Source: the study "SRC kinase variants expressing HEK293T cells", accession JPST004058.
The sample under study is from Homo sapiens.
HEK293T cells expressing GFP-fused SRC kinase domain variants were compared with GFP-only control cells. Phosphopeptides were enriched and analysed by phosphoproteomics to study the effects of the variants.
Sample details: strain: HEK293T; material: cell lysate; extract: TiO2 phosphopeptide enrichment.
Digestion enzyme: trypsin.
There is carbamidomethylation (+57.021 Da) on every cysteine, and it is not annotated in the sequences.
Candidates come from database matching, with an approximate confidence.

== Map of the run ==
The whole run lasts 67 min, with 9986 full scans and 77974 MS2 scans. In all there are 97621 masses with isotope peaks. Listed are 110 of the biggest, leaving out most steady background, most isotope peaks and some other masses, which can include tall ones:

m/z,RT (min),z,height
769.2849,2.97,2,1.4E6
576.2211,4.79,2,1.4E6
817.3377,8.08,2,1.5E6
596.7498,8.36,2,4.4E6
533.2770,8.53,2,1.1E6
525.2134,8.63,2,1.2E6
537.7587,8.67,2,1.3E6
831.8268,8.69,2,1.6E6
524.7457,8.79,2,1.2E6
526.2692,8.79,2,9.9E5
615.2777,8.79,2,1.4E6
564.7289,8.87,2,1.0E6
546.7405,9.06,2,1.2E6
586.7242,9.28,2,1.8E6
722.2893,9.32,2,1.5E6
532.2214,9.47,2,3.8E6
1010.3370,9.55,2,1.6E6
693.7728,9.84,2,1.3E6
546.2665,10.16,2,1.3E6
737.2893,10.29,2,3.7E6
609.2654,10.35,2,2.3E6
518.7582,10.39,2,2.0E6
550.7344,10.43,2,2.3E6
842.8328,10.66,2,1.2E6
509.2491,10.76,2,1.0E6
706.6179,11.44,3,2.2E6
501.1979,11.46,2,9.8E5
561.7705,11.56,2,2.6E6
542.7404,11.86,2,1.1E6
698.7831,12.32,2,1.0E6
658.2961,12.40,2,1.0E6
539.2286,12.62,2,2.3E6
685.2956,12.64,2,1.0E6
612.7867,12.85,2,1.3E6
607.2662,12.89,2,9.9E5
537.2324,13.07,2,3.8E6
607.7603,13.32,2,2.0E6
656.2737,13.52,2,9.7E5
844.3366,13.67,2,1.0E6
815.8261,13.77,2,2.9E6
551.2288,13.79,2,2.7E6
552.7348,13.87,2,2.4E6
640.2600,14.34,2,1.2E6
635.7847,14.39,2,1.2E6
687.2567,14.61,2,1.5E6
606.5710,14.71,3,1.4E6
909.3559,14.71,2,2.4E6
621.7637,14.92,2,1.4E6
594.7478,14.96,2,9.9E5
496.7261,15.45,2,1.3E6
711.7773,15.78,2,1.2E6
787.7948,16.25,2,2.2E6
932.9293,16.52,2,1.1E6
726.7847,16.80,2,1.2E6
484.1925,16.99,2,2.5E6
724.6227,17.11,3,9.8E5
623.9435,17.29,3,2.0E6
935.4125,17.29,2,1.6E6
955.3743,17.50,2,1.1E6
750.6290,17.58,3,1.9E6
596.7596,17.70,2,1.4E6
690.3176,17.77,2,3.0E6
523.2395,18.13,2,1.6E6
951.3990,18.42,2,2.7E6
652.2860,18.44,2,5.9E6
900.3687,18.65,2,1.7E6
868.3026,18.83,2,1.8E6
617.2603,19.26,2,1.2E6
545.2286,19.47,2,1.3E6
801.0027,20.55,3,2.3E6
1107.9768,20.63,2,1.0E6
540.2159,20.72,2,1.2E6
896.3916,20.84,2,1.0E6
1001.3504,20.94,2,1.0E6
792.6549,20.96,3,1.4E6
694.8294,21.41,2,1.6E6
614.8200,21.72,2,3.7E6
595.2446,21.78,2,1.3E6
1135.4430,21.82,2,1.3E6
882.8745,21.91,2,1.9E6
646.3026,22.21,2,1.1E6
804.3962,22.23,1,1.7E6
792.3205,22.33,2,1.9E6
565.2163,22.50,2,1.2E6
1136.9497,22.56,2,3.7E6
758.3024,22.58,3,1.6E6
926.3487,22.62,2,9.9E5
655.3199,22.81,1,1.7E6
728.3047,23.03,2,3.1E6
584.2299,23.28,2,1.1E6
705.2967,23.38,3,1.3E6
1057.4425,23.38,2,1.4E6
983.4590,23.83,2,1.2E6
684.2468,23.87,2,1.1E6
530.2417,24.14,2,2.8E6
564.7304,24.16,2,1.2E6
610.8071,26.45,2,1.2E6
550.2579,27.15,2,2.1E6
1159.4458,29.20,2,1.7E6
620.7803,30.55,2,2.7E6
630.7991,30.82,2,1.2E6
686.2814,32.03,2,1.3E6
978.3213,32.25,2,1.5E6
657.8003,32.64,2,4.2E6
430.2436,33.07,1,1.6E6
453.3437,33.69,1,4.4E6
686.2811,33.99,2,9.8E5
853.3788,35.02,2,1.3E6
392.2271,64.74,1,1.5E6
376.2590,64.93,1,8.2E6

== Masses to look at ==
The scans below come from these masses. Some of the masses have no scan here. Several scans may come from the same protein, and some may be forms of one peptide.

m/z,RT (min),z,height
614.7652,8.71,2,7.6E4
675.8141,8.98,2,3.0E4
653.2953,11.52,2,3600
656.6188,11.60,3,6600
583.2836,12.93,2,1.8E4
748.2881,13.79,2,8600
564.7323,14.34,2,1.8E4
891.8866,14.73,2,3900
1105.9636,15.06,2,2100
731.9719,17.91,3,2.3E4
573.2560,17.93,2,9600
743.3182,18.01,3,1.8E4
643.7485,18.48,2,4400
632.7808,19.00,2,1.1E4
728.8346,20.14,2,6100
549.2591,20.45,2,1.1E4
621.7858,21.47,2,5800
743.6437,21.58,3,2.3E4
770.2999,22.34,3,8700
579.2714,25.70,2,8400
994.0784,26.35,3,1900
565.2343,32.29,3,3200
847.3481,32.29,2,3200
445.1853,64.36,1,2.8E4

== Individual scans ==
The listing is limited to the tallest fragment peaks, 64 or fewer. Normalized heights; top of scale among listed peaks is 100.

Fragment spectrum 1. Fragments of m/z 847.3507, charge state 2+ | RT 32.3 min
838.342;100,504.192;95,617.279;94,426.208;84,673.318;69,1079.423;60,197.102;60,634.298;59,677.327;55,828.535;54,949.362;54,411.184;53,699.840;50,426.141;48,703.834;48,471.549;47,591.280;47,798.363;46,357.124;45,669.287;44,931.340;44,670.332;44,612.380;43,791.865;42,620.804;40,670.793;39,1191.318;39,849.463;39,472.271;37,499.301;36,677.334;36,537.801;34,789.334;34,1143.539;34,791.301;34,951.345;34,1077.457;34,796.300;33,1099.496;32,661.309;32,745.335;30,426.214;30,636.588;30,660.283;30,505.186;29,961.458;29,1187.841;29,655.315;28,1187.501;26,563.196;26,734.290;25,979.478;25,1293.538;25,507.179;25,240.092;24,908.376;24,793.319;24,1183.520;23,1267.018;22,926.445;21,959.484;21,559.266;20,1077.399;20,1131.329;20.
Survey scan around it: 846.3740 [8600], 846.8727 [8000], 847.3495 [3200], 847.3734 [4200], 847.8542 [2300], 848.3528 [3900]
Labelled peaks:
  660.283 y5
  789.334 y6
  949.362 y7
  1077.399 y8
  669.287 y10²⁺
  357.124 b2
  504.192 b3
  617.279 b4
  745.335 b5
  931.340 y7-H2O
  798.363 precursor-H3PO4²⁺
  838.342 precursor-H2O²⁺
Top candidate: LY[+79.9663]FLQCETCHSR (secure, 99%)
Source protein: Eukaryotic translation initiation factor 2 subunit 2 (EIF2S2, P20042)

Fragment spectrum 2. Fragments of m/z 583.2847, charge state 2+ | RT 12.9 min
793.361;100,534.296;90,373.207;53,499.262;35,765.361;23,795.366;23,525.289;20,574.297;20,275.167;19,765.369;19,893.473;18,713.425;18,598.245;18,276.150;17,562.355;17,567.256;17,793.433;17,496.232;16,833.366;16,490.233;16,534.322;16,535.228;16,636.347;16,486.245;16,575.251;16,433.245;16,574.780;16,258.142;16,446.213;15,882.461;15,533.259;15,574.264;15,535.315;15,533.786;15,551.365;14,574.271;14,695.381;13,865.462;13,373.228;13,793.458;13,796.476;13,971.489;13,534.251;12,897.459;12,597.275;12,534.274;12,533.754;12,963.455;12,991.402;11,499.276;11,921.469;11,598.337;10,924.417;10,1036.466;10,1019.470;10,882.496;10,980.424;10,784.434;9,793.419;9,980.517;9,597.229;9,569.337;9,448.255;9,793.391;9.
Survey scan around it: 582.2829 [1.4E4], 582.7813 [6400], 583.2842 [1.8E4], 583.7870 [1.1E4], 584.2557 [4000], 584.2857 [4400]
Labelled peaks:
  276.150 y2
  373.207 y3
  569.337 y5
  490.233 y8²⁺
  597.229 b5
  793.361 b7
  1019.470 b9
  258.142 y2-H2O
  499.262 b5-H3PO4
  695.381 b7-H3PO4
  921.469 b9-H3PO4
  765.361 a7
  534.296 precursor-H3PO4²⁺
  574.271 precursor-H2O²⁺
  574.780 precursor-NH3²⁺
Top candidate: SVSRS[+79.9663]PVPEK (favoured, 75%); SVS[+79.9663]RSPVPEK (outside chance, 15%)
The peaks do not settle the modification site.
Source protein: Serine/arginine-rich splicing factor 5 (SRSF5, Q13243)

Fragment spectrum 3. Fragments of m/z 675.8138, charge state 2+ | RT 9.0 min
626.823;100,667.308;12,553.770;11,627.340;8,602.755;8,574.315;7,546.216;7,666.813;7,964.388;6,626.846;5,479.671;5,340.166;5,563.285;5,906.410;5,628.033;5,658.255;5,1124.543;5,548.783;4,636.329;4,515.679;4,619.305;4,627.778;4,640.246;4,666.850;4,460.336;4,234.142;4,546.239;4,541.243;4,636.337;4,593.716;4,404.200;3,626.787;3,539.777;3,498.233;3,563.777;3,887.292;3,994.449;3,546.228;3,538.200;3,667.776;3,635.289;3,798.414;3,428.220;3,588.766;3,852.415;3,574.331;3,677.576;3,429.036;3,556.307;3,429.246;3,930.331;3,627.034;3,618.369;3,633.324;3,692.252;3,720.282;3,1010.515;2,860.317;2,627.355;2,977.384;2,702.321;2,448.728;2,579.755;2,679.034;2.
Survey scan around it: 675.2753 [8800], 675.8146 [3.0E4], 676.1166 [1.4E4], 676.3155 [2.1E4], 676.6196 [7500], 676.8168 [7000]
Labelled peaks:
  574.315 y5
  798.414 y7
  640.246 b6
  546.216 b10²⁺
  602.755 b11²⁺
  556.307 y5-H2O
  852.415 y8-NH3
  548.783 y11-H3PO4²⁺
  588.766 y11-H2O²⁺
  340.166 b7-H3PO4²⁺
  404.200 b8-H3PO4²⁺
  553.770 b11-H3PO4²⁺
  626.823 precursor-H3PO4²⁺
  666.813 precursor-H2O²⁺
  667.308 precursor-NH3²⁺
Top candidate: RSAS[+79.9663]ASHQADIK (uncertain, 50%); RS[+79.9663]ASASHQADIK (uncertain, 40%); RSASAS[+79.9663]HQADIK (outside chance, 5%)
The peaks do not settle the modification site.
Source protein: Delta(14)-sterol reductase LBR (LBR, Q14739)

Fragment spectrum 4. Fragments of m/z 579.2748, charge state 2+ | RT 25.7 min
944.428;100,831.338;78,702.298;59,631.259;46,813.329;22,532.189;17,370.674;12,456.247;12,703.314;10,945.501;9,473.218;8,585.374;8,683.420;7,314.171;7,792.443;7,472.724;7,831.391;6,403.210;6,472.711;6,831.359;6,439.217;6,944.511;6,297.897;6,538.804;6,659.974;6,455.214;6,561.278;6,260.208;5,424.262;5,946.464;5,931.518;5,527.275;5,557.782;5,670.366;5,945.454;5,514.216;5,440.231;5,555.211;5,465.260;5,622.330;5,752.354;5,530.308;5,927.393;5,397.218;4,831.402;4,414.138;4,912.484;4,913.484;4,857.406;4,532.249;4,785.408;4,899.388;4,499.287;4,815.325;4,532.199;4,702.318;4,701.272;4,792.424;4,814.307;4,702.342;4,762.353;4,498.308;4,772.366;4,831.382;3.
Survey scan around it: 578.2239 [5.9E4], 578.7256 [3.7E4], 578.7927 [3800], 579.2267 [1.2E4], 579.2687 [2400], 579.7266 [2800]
Labelled peaks:
  532.189 y3
  631.259 y4
  702.298 y5
  831.338 y6
  944.428 y7
  472.711 y7²⁺
  456.247 b4
  527.275 b5
  813.329 y6-H2O
  814.307 y6-NH3
  927.393 y7-NH3
  439.217 b4-NH3
  499.287 a5
  314.171 internal IEA
  414.138 internal AVY[+79.9663]
Top candidate: NVIEAVY[+79.9663]NR (secure, 99%)
Source protein: Protein phosphatase 1A (PPM1A, P35813)

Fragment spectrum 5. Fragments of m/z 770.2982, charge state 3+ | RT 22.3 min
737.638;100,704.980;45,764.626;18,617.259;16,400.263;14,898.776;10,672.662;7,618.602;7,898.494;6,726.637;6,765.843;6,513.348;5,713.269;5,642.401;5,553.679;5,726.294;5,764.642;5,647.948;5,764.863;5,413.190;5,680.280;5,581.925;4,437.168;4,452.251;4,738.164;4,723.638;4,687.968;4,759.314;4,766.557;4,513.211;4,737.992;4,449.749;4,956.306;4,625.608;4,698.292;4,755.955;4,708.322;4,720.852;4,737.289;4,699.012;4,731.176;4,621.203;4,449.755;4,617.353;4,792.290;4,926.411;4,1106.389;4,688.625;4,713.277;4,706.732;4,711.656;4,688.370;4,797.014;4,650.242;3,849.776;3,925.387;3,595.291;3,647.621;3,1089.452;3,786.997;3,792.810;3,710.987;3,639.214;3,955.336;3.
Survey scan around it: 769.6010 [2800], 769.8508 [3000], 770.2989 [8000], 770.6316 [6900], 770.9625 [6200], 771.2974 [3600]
Labelled peaks: nothing assigned
Top candidate: no peptide assigned

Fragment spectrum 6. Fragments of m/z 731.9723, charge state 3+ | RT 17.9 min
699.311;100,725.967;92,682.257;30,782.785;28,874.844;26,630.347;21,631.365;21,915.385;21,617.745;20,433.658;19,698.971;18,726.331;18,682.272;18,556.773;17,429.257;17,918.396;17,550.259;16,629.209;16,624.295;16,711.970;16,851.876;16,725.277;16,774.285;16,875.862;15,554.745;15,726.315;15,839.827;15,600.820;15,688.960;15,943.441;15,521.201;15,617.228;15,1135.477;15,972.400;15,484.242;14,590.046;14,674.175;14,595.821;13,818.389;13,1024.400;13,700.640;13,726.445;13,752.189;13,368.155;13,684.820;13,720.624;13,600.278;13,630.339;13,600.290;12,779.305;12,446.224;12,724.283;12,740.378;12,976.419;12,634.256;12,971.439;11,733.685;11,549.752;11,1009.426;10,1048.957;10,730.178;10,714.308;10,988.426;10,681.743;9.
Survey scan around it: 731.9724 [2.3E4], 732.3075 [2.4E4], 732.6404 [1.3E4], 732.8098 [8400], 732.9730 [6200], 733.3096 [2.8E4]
Labelled peaks:
  446.224 y4
  630.347 y6
  549.752 y10²⁺
  699.311 b7
  915.385 b9
  617.228 b11²⁺
  681.743 b12²⁺
  725.277 b13²⁺
  782.785 b14²⁺
  874.844 b16²⁺
  1024.400 b19²⁺
  943.441 y9-H2O
  682.272 b7-NH3
  1135.477 b11-H3PO4
  725.967 precursor-H2O³⁺
Top candidate: [-17.0265]-QRGSETGSET[+79.9663]HESDLAPSDK (uncertain, 45%); [-17.0265]-QRGSETGS[+79.9663]ETHESDLAPSDK (outside chance, 20%); [-17.0265]-QRGSETGSETHES[+79.9663]DLAPSDK (outside chance, 15%); [-17.0265]-QRGS[+79.9663]ETGSETHESDLAPSDK (outside chance, 5%)
The peaks do not settle the modification site.
Source protein: Protein PRRC2A (PRRC2A, P48634)

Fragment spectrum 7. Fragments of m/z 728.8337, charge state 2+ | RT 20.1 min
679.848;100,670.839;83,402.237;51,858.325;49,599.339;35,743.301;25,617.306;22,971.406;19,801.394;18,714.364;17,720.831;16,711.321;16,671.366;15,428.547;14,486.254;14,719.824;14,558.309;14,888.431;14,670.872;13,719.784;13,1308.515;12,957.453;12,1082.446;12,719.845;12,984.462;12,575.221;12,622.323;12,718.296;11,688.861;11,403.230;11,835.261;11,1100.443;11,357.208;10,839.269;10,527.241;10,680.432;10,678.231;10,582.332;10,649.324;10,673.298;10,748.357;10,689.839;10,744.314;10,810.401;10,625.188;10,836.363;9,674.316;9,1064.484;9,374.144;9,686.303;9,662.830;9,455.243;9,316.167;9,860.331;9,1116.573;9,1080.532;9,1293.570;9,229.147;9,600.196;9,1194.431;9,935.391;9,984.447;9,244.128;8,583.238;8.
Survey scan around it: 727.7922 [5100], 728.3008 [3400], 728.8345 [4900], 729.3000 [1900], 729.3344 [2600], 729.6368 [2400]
Labelled peaks:
  402.237 y4
  743.301 y7
  858.325 y8
  971.406 y9
  1100.443 y10
  244.128 b2
  357.208 b3
  486.254 b4
  599.339 b5
  714.364 b6
  801.394 b7
  888.431 b8
  1082.446 y10-H2O
  622.323 y12-H3PO4²⁺
  957.453 b9-H3PO4
  679.848 precursor-H3PO4²⁺
  719.824 precursor-H2O²⁺
Top candidate: DKIELDSSS[+79.9663]PASK (secure, 98%)
Source protein: Cyclin-dependent kinase 2-interacting protein (CINP, Q9BW66)

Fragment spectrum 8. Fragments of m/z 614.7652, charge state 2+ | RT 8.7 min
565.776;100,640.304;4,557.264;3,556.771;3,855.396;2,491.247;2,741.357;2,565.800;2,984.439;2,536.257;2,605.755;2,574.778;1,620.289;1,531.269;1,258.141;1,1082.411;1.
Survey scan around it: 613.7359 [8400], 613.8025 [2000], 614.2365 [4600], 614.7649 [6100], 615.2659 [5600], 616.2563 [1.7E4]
Labelled peaks:
  491.247 y4
  620.289 y5
  531.269 y9²⁺
  1082.411 b9
  258.141 y2-H2O
  640.304 b6-H3PO4
  741.357 b7-H3PO4
  855.396 b8-H3PO4
  984.439 b9-H3PO4
  565.776 precursor-H3PO4²⁺
  605.755 precursor-H2O²⁺
Top candidate: S[+79.9663]RDAVETNEK (secure, 99%)
Source protein: TATA-binding protein-associated factor 172 (BTAF1, O14981)

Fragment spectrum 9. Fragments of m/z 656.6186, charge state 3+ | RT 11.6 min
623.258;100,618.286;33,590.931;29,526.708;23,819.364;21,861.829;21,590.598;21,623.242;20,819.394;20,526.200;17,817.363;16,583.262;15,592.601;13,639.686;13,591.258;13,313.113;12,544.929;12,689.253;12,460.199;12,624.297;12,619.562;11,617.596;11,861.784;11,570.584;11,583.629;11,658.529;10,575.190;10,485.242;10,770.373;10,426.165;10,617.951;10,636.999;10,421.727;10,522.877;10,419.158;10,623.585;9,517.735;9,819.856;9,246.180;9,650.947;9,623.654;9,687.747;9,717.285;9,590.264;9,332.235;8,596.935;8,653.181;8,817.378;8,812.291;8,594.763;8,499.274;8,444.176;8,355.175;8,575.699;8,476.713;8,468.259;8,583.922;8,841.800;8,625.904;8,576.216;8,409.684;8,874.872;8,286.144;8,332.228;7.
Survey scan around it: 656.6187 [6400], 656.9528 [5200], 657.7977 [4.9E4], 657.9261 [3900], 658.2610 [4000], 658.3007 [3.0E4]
Labelled peaks:
  332.228 y3
  499.274 y9²⁺
  819.364 y15²⁺
  770.373 y15-H3PO4²⁺
  874.872 y16-NH3²⁺
  313.113 b3-H2O
  650.947 precursor-NH3³⁺
Top candidate: DSQSAS[+79.9663]GEERPPEADGKK (uncertain, 40%); DSQS[+79.9663]ASGEERPPEADGKK (outside chance, 20%)
The peaks do not settle the modification site.
Source protein: Protein PRRC2A (PRRC2A, P48634), if the peptide is right

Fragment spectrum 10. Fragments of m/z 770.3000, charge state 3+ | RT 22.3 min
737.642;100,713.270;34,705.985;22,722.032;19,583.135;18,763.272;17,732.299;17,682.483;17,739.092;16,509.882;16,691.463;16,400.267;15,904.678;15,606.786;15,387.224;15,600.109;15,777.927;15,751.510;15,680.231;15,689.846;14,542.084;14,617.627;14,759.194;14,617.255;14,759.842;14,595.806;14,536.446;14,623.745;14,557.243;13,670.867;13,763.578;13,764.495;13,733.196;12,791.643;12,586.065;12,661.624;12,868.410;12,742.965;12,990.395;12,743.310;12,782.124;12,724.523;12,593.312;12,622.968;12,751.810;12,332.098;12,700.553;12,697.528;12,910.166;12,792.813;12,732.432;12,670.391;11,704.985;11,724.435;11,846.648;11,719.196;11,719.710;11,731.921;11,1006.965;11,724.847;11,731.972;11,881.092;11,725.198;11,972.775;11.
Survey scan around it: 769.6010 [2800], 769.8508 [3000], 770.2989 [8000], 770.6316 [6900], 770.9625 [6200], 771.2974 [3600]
Labelled peaks:
  400.267 y3
  743.310 y12-H3PO4²⁺
  737.642 precursor-H3PO4³⁺
Top candidate: TAS[+79.9663]ETRS[+79.9663]EGSEY[+79.9663]EEIPKR (outside chance, 10%); TAS[+79.9663]ETRSEGS[+79.9663]EY[+79.9663]EEIPKR (outside chance, 5%); T[+79.9663]ASETRS[+79.9663]EGSEY[+79.9663]EEIPKR (outside chance, 5%); TASETRS[+79.9663]EGS[+79.9663]EY[+79.9663]EEIPKR (outside chance, 5%)
The peaks do not settle the modification site.
Source protein: Protein PRRC2A (PRRC2A, P48634), if the peptide is right

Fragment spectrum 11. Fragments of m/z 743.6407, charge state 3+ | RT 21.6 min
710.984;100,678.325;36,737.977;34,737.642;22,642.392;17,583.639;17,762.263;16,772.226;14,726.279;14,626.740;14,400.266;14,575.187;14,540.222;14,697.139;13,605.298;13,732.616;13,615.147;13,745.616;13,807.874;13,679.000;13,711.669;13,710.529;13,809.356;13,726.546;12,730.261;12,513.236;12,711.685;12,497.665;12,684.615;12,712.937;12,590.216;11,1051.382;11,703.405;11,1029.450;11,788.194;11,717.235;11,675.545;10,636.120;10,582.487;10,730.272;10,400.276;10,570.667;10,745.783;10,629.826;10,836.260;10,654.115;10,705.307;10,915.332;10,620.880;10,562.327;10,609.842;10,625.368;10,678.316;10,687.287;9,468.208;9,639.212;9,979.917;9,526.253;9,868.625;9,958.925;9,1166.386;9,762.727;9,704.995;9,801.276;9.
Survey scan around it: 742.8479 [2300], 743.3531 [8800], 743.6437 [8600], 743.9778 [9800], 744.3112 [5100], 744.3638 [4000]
Labelled peaks:
  400.266 y3
  642.392 y5
  726.279 b6
  915.332 b15²⁺
  625.368 y5-NH3
  979.917 y16-H3PO4²⁺
  710.984 precursor-H3PO4³⁺
  737.642 precursor-H2O³⁺
  737.977 precursor-NH3³⁺
Top candidate: TAS[+79.9663]ETRSEGSEY[+79.9663]EEIPKR (outside chance, 10%); TASETRS[+79.9663]EGSEY[+79.9663]EEIPKR (outside chance, 10%); TASETRSEGS[+79.9663]EY[+79.9663]EEIPKR (outside chance, 5%); TAS[+79.9663]ETRS[+79.9663]EGSEYEEIPKR (outside chance, 5%)
The peaks do not settle the modification site.
Source protein: Protein PRRC2A (PRRC2A, P48634), if the peptide is right

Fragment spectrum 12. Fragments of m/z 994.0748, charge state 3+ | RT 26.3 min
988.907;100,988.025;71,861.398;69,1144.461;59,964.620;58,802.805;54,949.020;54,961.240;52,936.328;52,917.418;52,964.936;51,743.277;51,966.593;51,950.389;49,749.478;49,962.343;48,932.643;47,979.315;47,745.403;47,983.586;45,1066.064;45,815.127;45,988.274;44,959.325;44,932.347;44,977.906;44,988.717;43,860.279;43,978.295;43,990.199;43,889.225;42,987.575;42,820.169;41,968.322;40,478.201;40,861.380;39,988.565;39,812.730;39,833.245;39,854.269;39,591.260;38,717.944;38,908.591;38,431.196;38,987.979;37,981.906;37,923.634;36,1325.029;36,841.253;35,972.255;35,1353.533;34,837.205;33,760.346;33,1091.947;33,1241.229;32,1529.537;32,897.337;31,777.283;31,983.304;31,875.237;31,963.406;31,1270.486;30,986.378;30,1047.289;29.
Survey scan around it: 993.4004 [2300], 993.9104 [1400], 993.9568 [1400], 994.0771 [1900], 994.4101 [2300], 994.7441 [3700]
Labelled peaks: nothing assigned
Top candidate: not identified

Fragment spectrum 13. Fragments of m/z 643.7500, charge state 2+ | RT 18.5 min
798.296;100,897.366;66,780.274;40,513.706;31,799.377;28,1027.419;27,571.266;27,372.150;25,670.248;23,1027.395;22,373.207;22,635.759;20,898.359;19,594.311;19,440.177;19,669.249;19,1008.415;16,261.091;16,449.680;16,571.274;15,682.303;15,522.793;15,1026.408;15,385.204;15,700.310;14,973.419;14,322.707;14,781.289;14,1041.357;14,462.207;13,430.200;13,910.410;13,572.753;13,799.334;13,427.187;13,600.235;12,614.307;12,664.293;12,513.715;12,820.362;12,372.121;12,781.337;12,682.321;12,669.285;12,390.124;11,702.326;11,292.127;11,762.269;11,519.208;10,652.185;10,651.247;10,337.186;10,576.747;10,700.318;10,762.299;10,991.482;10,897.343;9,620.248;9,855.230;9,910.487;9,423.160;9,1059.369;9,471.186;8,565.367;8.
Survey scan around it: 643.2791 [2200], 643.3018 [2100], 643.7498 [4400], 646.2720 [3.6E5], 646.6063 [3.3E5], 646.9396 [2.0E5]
Labelled peaks:
  373.207 y3
  669.249 y5
  798.296 y6
  897.366 y7
  1026.408 y8
  513.706 y8²⁺
  261.091 b2
  571.274 y5-H3PO4
  651.247 y5-H2O
  700.318 y6-H3PO4
  780.274 y6-H2O
  799.377 y7-H3PO4
  440.177 y7-H2O²⁺
  372.121 b3-H2O
  471.186 b4-H2O
  600.235 b5-H2O
Top candidate: EMEVEES[+79.9663]PEK (secure, 99%)
Source protein: Formin-binding protein 4 (FNBP4, Q8N3X1)

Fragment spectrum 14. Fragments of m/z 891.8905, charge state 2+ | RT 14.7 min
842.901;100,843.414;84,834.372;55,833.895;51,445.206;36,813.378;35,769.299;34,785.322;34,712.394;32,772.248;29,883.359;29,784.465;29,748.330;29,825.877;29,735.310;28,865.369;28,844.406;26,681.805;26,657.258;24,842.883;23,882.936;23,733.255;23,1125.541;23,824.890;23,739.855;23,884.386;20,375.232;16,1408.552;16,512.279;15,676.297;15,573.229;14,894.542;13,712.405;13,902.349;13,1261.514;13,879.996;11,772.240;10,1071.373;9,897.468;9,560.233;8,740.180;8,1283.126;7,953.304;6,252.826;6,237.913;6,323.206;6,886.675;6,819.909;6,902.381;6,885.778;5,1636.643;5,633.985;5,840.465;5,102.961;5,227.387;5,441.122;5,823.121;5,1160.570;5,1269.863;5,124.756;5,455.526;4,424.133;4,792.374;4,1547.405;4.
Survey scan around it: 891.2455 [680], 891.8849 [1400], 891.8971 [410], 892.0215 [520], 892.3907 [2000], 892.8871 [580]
Labelled peaks:
  512.279 y4
  712.394 y6
  897.468 y8
  1125.541 y10
  772.248 b7
  1071.373 b10
  1408.552 b13
  769.299 b14²⁺
  1636.643 b15
  792.374 y15-H3PO4²⁺
  560.233 b6-H3PO4
  902.349 b9-H3PO4
  842.901 precursor-H3PO4²⁺
  883.359 precursor-NH3²⁺
Top candidate: TSTSNS[+79.9663]NNNASLHEVK (uncertain, 45%); TS[+79.9663]TSNSNNNASLHEVK (outside chance, 20%); TSTS[+79.9663]NSNNNASLHEVK (outside chance, 15%); T[+79.9663]STSNSNNNASLHEVK (outside chance, 15%)
The peaks do not settle the modification site.
Source protein: Girdin (CCDC88A, Q3V6T2)

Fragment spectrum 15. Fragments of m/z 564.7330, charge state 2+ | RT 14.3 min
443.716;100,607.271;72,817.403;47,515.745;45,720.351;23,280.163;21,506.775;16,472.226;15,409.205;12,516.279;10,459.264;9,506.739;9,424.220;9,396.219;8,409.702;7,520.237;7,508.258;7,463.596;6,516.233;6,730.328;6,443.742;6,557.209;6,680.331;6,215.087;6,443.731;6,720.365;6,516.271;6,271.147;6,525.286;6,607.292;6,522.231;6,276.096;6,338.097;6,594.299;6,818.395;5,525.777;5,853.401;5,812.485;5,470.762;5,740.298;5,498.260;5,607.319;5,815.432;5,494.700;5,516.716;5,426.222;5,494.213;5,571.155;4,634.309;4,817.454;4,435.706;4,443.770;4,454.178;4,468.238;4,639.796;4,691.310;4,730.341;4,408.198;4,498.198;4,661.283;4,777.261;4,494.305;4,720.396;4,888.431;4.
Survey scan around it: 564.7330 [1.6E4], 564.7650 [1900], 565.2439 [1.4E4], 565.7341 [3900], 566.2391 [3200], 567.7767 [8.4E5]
Labelled peaks:
  520.237 y4
  607.271 y5
  720.351 y6
  817.403 y7
  409.205 y7²⁺
  443.716 y8-H3PO4²⁺
  472.226 y9-H3PO4²⁺
  424.220 b5-H3PO4
  515.745 precursor-H3PO4²⁺
Top candidate: SGS[+79.9663]PISSEER (secure, 99%)
Source protein: DNA-directed RNA polymerase II subunit GRINL1A (POLR2M, P0CAP2)

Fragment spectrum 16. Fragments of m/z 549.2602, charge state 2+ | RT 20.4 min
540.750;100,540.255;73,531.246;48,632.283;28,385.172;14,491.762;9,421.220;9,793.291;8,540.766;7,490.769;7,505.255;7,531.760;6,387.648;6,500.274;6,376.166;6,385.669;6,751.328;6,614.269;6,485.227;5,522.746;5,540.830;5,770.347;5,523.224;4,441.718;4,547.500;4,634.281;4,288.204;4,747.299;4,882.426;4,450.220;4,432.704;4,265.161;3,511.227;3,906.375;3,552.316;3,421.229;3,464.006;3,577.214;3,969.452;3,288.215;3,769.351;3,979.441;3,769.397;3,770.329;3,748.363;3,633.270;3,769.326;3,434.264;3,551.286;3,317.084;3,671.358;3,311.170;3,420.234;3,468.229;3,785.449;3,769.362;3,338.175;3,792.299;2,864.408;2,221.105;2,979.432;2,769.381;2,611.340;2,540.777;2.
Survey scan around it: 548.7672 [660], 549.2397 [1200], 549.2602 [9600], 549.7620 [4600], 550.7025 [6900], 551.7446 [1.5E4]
Labelled peaks:
  288.204 y2
  632.283 y4
  769.351 y5
  385.172 y5²⁺
  882.426 y6
  441.718 y6²⁺
  969.452 y7
  485.227 y7²⁺
  614.269 y4-H2O
  751.328 y5-H2O
  376.166 y5-H2O²⁺
  864.408 y6-H2O
  432.704 y6-H2O²⁺
  311.170 b3-H2O
  792.299 b6-H2O
  793.291 b6-NH3
  906.375 b7-NH3
  500.274 precursor-H3PO4²⁺
  540.255 precursor-H2O²⁺
  540.750 precursor-NH3²⁺
Top candidate: QSLHTY[+79.9663]LR (secure, 99%)
Source protein: Nucleolar protein 56 (NOP56, O00567)

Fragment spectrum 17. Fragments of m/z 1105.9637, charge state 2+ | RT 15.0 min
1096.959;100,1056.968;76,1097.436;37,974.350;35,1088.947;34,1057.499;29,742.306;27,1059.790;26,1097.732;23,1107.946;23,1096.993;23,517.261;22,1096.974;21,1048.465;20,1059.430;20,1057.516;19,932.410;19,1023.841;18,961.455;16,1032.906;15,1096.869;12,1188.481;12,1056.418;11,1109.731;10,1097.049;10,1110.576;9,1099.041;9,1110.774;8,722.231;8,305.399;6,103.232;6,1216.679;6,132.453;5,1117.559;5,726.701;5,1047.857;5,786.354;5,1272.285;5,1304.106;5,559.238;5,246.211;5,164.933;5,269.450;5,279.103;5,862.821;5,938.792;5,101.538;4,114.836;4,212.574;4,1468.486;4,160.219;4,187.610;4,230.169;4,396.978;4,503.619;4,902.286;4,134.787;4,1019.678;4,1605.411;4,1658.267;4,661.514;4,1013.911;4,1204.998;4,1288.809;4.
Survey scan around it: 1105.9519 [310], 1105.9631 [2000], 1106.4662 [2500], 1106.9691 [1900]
Labelled peaks:
  517.261 y5
  961.455 y9
  932.410 b9
  1032.906 b19²⁺
  742.306 b14-H3PO4²⁺
  1056.968 precursor-H3PO4²⁺
  1096.959 precursor-H2O²⁺
  1097.436 precursor-NH3²⁺
Top candidate: QRGSETGSET[+79.9663]HESDLAPSDK (uncertain, 55%); QRGSETGSETHES[+79.9663]DLAPSDK (outside chance, 15%); QRGS[+79.9663]ETGSETHESDLAPSDK (outside chance, 10%)
The peaks do not settle the modification site.
Source protein: Protein PRRC2A (PRRC2A, P48634), if the peptide is right

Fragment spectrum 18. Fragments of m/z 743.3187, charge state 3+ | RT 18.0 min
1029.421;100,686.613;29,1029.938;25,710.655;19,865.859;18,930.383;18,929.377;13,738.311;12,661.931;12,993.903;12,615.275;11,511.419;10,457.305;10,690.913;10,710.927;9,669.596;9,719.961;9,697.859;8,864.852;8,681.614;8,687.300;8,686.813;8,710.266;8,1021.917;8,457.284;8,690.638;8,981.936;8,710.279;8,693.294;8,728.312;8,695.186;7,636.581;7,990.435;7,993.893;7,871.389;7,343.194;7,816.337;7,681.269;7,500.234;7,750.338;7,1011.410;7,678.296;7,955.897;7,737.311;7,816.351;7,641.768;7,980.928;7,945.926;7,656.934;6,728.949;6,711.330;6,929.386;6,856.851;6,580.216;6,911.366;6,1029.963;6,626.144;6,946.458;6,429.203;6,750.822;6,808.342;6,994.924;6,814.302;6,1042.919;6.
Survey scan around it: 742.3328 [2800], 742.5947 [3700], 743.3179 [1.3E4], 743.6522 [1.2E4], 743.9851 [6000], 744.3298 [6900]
Labelled peaks:
  457.284 y4
  711.330 y6
  678.296 y12²⁺
  864.852 y16²⁺
  929.377 y17²⁺
  993.903 y18²⁺
  1029.421 y19²⁺
  686.613 y19³⁺
  500.234 b5
  693.294 y6-H2O
  808.342 y7-H2O
  1029.963 y20-H3PO4²⁺
  710.655 precursor-H3PO4³⁺
  737.311 precursor-H2O³⁺
Top candidate: AVAEEDNGSIGEETDSS[+79.9663]PGRK (favoured, 70%); AVAEEDNGSIGEETDS[+79.9663]SPGRK (outside chance, 15%)
The peaks do not settle the modification site.
Source protein: Stromal interaction molecule 1 (STIM1, Q13586)

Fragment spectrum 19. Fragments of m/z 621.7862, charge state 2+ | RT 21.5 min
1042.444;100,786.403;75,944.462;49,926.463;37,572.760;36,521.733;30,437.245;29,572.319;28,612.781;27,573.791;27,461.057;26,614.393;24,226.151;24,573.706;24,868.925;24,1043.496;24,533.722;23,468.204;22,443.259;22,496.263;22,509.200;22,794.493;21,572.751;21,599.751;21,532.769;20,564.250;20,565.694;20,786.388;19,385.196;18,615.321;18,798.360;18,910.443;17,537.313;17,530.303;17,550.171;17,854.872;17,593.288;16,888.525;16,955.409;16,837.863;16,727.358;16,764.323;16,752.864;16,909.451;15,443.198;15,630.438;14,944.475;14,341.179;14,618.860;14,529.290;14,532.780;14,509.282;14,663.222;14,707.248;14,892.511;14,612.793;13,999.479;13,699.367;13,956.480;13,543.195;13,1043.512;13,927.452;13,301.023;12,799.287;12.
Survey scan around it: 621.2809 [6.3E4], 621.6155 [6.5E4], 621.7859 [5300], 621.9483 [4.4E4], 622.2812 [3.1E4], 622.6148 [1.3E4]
Labelled peaks:
  529.290 y5
  955.409 y9
  1042.444 y10
  521.733 y10²⁺
  699.367 y7-H3PO4
  786.403 y8-H3PO4
  944.462 y10-H3PO4
  341.179 b4-H2O
  612.781 precursor-H2O²⁺
Top candidate: TVSASS[+79.9663]TGDLPK (favoured, 70%); TVSAS[+79.9663]STGDLPK (outside chance, 10%); TVSASST[+79.9663]GDLPK (outside chance, 10%)
The peaks do not settle the modification site.
Source protein: SRSF protein kinase 2 (SRPK2, P78362)

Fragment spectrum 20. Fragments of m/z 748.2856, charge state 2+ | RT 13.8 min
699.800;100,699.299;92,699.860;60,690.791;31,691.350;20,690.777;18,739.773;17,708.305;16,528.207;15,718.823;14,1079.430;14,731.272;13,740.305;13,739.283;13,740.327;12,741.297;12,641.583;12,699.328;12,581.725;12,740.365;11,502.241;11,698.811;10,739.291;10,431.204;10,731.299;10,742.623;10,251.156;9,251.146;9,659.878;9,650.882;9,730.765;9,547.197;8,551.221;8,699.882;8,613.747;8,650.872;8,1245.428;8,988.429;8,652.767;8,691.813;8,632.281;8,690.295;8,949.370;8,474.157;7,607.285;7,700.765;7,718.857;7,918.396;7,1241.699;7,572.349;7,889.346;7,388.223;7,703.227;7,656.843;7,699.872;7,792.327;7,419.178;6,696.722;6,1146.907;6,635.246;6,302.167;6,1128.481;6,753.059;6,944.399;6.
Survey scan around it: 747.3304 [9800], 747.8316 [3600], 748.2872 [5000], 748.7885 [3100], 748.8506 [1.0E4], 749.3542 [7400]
Labelled peaks:
  949.370 y8
  1245.428 y10
  251.146 b2
  547.197 b4
  607.285 b6-H3PO4
  699.299 precursor-H3PO4²⁺
  739.283 precursor-H2O²⁺
  739.773 precursor-NH3²⁺
  699.800 precursor-H3PO4²⁺ isotope
Top candidate: HLS[+79.9663]EGTNSY[+79.9663]ATR (uncertain, 60%); HLS[+79.9663]EGTNS[+79.9663]YATR (outside chance, 15%)
The peaks do not settle the modification site.
Source protein: MORC family CW-type zinc finger protein 3 (MORC3, Q14149), if the peptide is right

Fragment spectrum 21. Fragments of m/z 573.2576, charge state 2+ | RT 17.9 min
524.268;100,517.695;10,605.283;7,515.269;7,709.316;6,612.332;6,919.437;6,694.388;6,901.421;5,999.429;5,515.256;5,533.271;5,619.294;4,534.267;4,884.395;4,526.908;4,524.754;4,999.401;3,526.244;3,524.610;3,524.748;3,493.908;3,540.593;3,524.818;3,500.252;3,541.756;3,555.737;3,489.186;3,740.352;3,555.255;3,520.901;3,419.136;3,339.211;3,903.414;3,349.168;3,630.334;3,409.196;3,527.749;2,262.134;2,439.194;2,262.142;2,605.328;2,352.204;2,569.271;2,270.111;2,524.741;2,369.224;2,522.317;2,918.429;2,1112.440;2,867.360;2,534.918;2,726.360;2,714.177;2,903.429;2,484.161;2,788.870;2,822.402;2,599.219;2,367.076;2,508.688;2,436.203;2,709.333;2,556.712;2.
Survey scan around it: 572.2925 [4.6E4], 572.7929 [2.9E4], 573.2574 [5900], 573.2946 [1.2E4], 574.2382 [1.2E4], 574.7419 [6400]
Labelled peaks:
  262.142 y2
  349.168 y3
  436.203 y4
  709.316 y6
  999.401 b8
  339.211 b3-H3PO4
  612.332 b5-H3PO4
  867.360 b7-NH3
  901.421 b8-H3PO4
  409.196 a3
  524.268 precursor-H3PO4²⁺
Top candidate: RIS[+79.9663]ICSSDK (secure, 98%)
Source protein: Histone deacetylase 1 (HDAC1, Q13547)

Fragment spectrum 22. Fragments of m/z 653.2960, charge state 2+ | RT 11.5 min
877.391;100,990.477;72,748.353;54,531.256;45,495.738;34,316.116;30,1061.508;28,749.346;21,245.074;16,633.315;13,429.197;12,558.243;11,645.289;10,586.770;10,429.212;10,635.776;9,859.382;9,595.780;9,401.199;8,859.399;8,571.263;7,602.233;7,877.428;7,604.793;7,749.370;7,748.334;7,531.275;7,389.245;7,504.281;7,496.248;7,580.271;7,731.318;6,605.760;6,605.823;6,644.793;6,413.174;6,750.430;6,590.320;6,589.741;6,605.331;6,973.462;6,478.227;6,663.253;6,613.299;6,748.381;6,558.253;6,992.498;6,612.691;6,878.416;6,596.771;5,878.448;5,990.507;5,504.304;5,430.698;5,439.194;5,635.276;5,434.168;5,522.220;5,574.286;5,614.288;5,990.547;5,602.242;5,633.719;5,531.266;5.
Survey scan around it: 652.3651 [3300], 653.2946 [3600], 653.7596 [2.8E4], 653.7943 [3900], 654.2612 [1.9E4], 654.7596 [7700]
Labelled peaks:
  389.245 y3
  504.281 y4
  633.315 y5
  748.353 y6
  877.391 y7
  439.194 y7²⁺
  990.477 y8
  495.738 y8²⁺
  1061.508 y9
  531.256 y9²⁺
  595.780 y10²⁺
  245.074 b2
  316.116 b3
  429.197 b4
  558.243 b5
  731.318 y6-NH3
  859.382 y7-H2O
  973.462 y8-NH3
  586.770 y10-H2O²⁺
  644.793 precursor-NH3²⁺
Top candidate: DEALEDEDNKK (secure, 99%)
Source protein: Eukaryotic translation initiation factor 2 subunit 2 (EIF2S2, P20042)

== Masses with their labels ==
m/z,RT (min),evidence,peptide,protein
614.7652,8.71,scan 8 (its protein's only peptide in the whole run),S[+79.9663]RDAVETNEK,BTAF1 (rests on one peptide)
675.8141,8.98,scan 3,RSAS[+79.9663]ASHQADIK (site uncertain),LBR
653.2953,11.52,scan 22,DEALEDEDNKK,EIF2S2
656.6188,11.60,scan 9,DSQSAS[+79.9663]GEERPPEADGKK (only a guess),"PRRC2A, if the peptide is right"
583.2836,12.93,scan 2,SVSRS[+79.9663]PVPEK (site uncertain),SRSF5
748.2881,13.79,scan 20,HLS[+79.9663]EGTNSY[+79.9663]ATR (uncertain),"MORC3, if the peptide is right"
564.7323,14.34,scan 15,SGS[+79.9663]PISSEER,POLR2M
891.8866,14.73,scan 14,TSTSNS[+79.9663]NNNASLHEVK (site uncertain),CCDC88A
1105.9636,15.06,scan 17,QRGSETGSET[+79.9663]HESDLAPSDK (uncertain),"PRRC2A, if the peptide is right"
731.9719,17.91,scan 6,[-17.0265]-QRGSETGSET[+79.9663]HESDLAPSDK (site uncertain),PRRC2A
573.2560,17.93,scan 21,RIS[+79.9663]ICSSDK,HDAC1
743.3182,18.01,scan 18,AVAEEDNGSIGEETDSS[+79.9663]PGRK (site uncertain),STIM1
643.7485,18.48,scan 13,EMEVEES[+79.9663]PEK,FNBP4
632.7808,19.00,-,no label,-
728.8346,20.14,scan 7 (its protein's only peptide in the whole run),DKIELDSSS[+79.9663]PASK,CINP (rests on one peptide)
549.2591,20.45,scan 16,QSLHTY[+79.9663]LR,NOP56
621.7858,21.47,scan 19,TVSASS[+79.9663]TGDLPK (site uncertain),SRPK2
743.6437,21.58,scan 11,TAS[+79.9663]ETRSEGSEY[+79.9663]EEIPKR (only a guess),"PRRC2A, if the peptide is right"
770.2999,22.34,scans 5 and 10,TAS[+79.9663]ETRS[+79.9663]EGSEY[+79.9663]EEIPKR (only a guess),"PRRC2A, if the peptide is right"
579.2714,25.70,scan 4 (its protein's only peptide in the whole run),NVIEAVY[+79.9663]NR,PPM1A (rests on one peptide)
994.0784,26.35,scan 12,no label,-
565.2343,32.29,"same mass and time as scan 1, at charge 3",LY[+79.9663]FLQCETCHSR,EIF2S2
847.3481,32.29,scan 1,LY[+79.9663]FLQCETCHSR,EIF2S2
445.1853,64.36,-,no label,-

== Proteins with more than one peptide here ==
- Scans 1 and 22: 2 peptides of Eukaryotic translation initiation factor 2 subunit 2 (EIF2S2, P20042). These scans cover residues 143-153 and 297-308 of its 333 residues.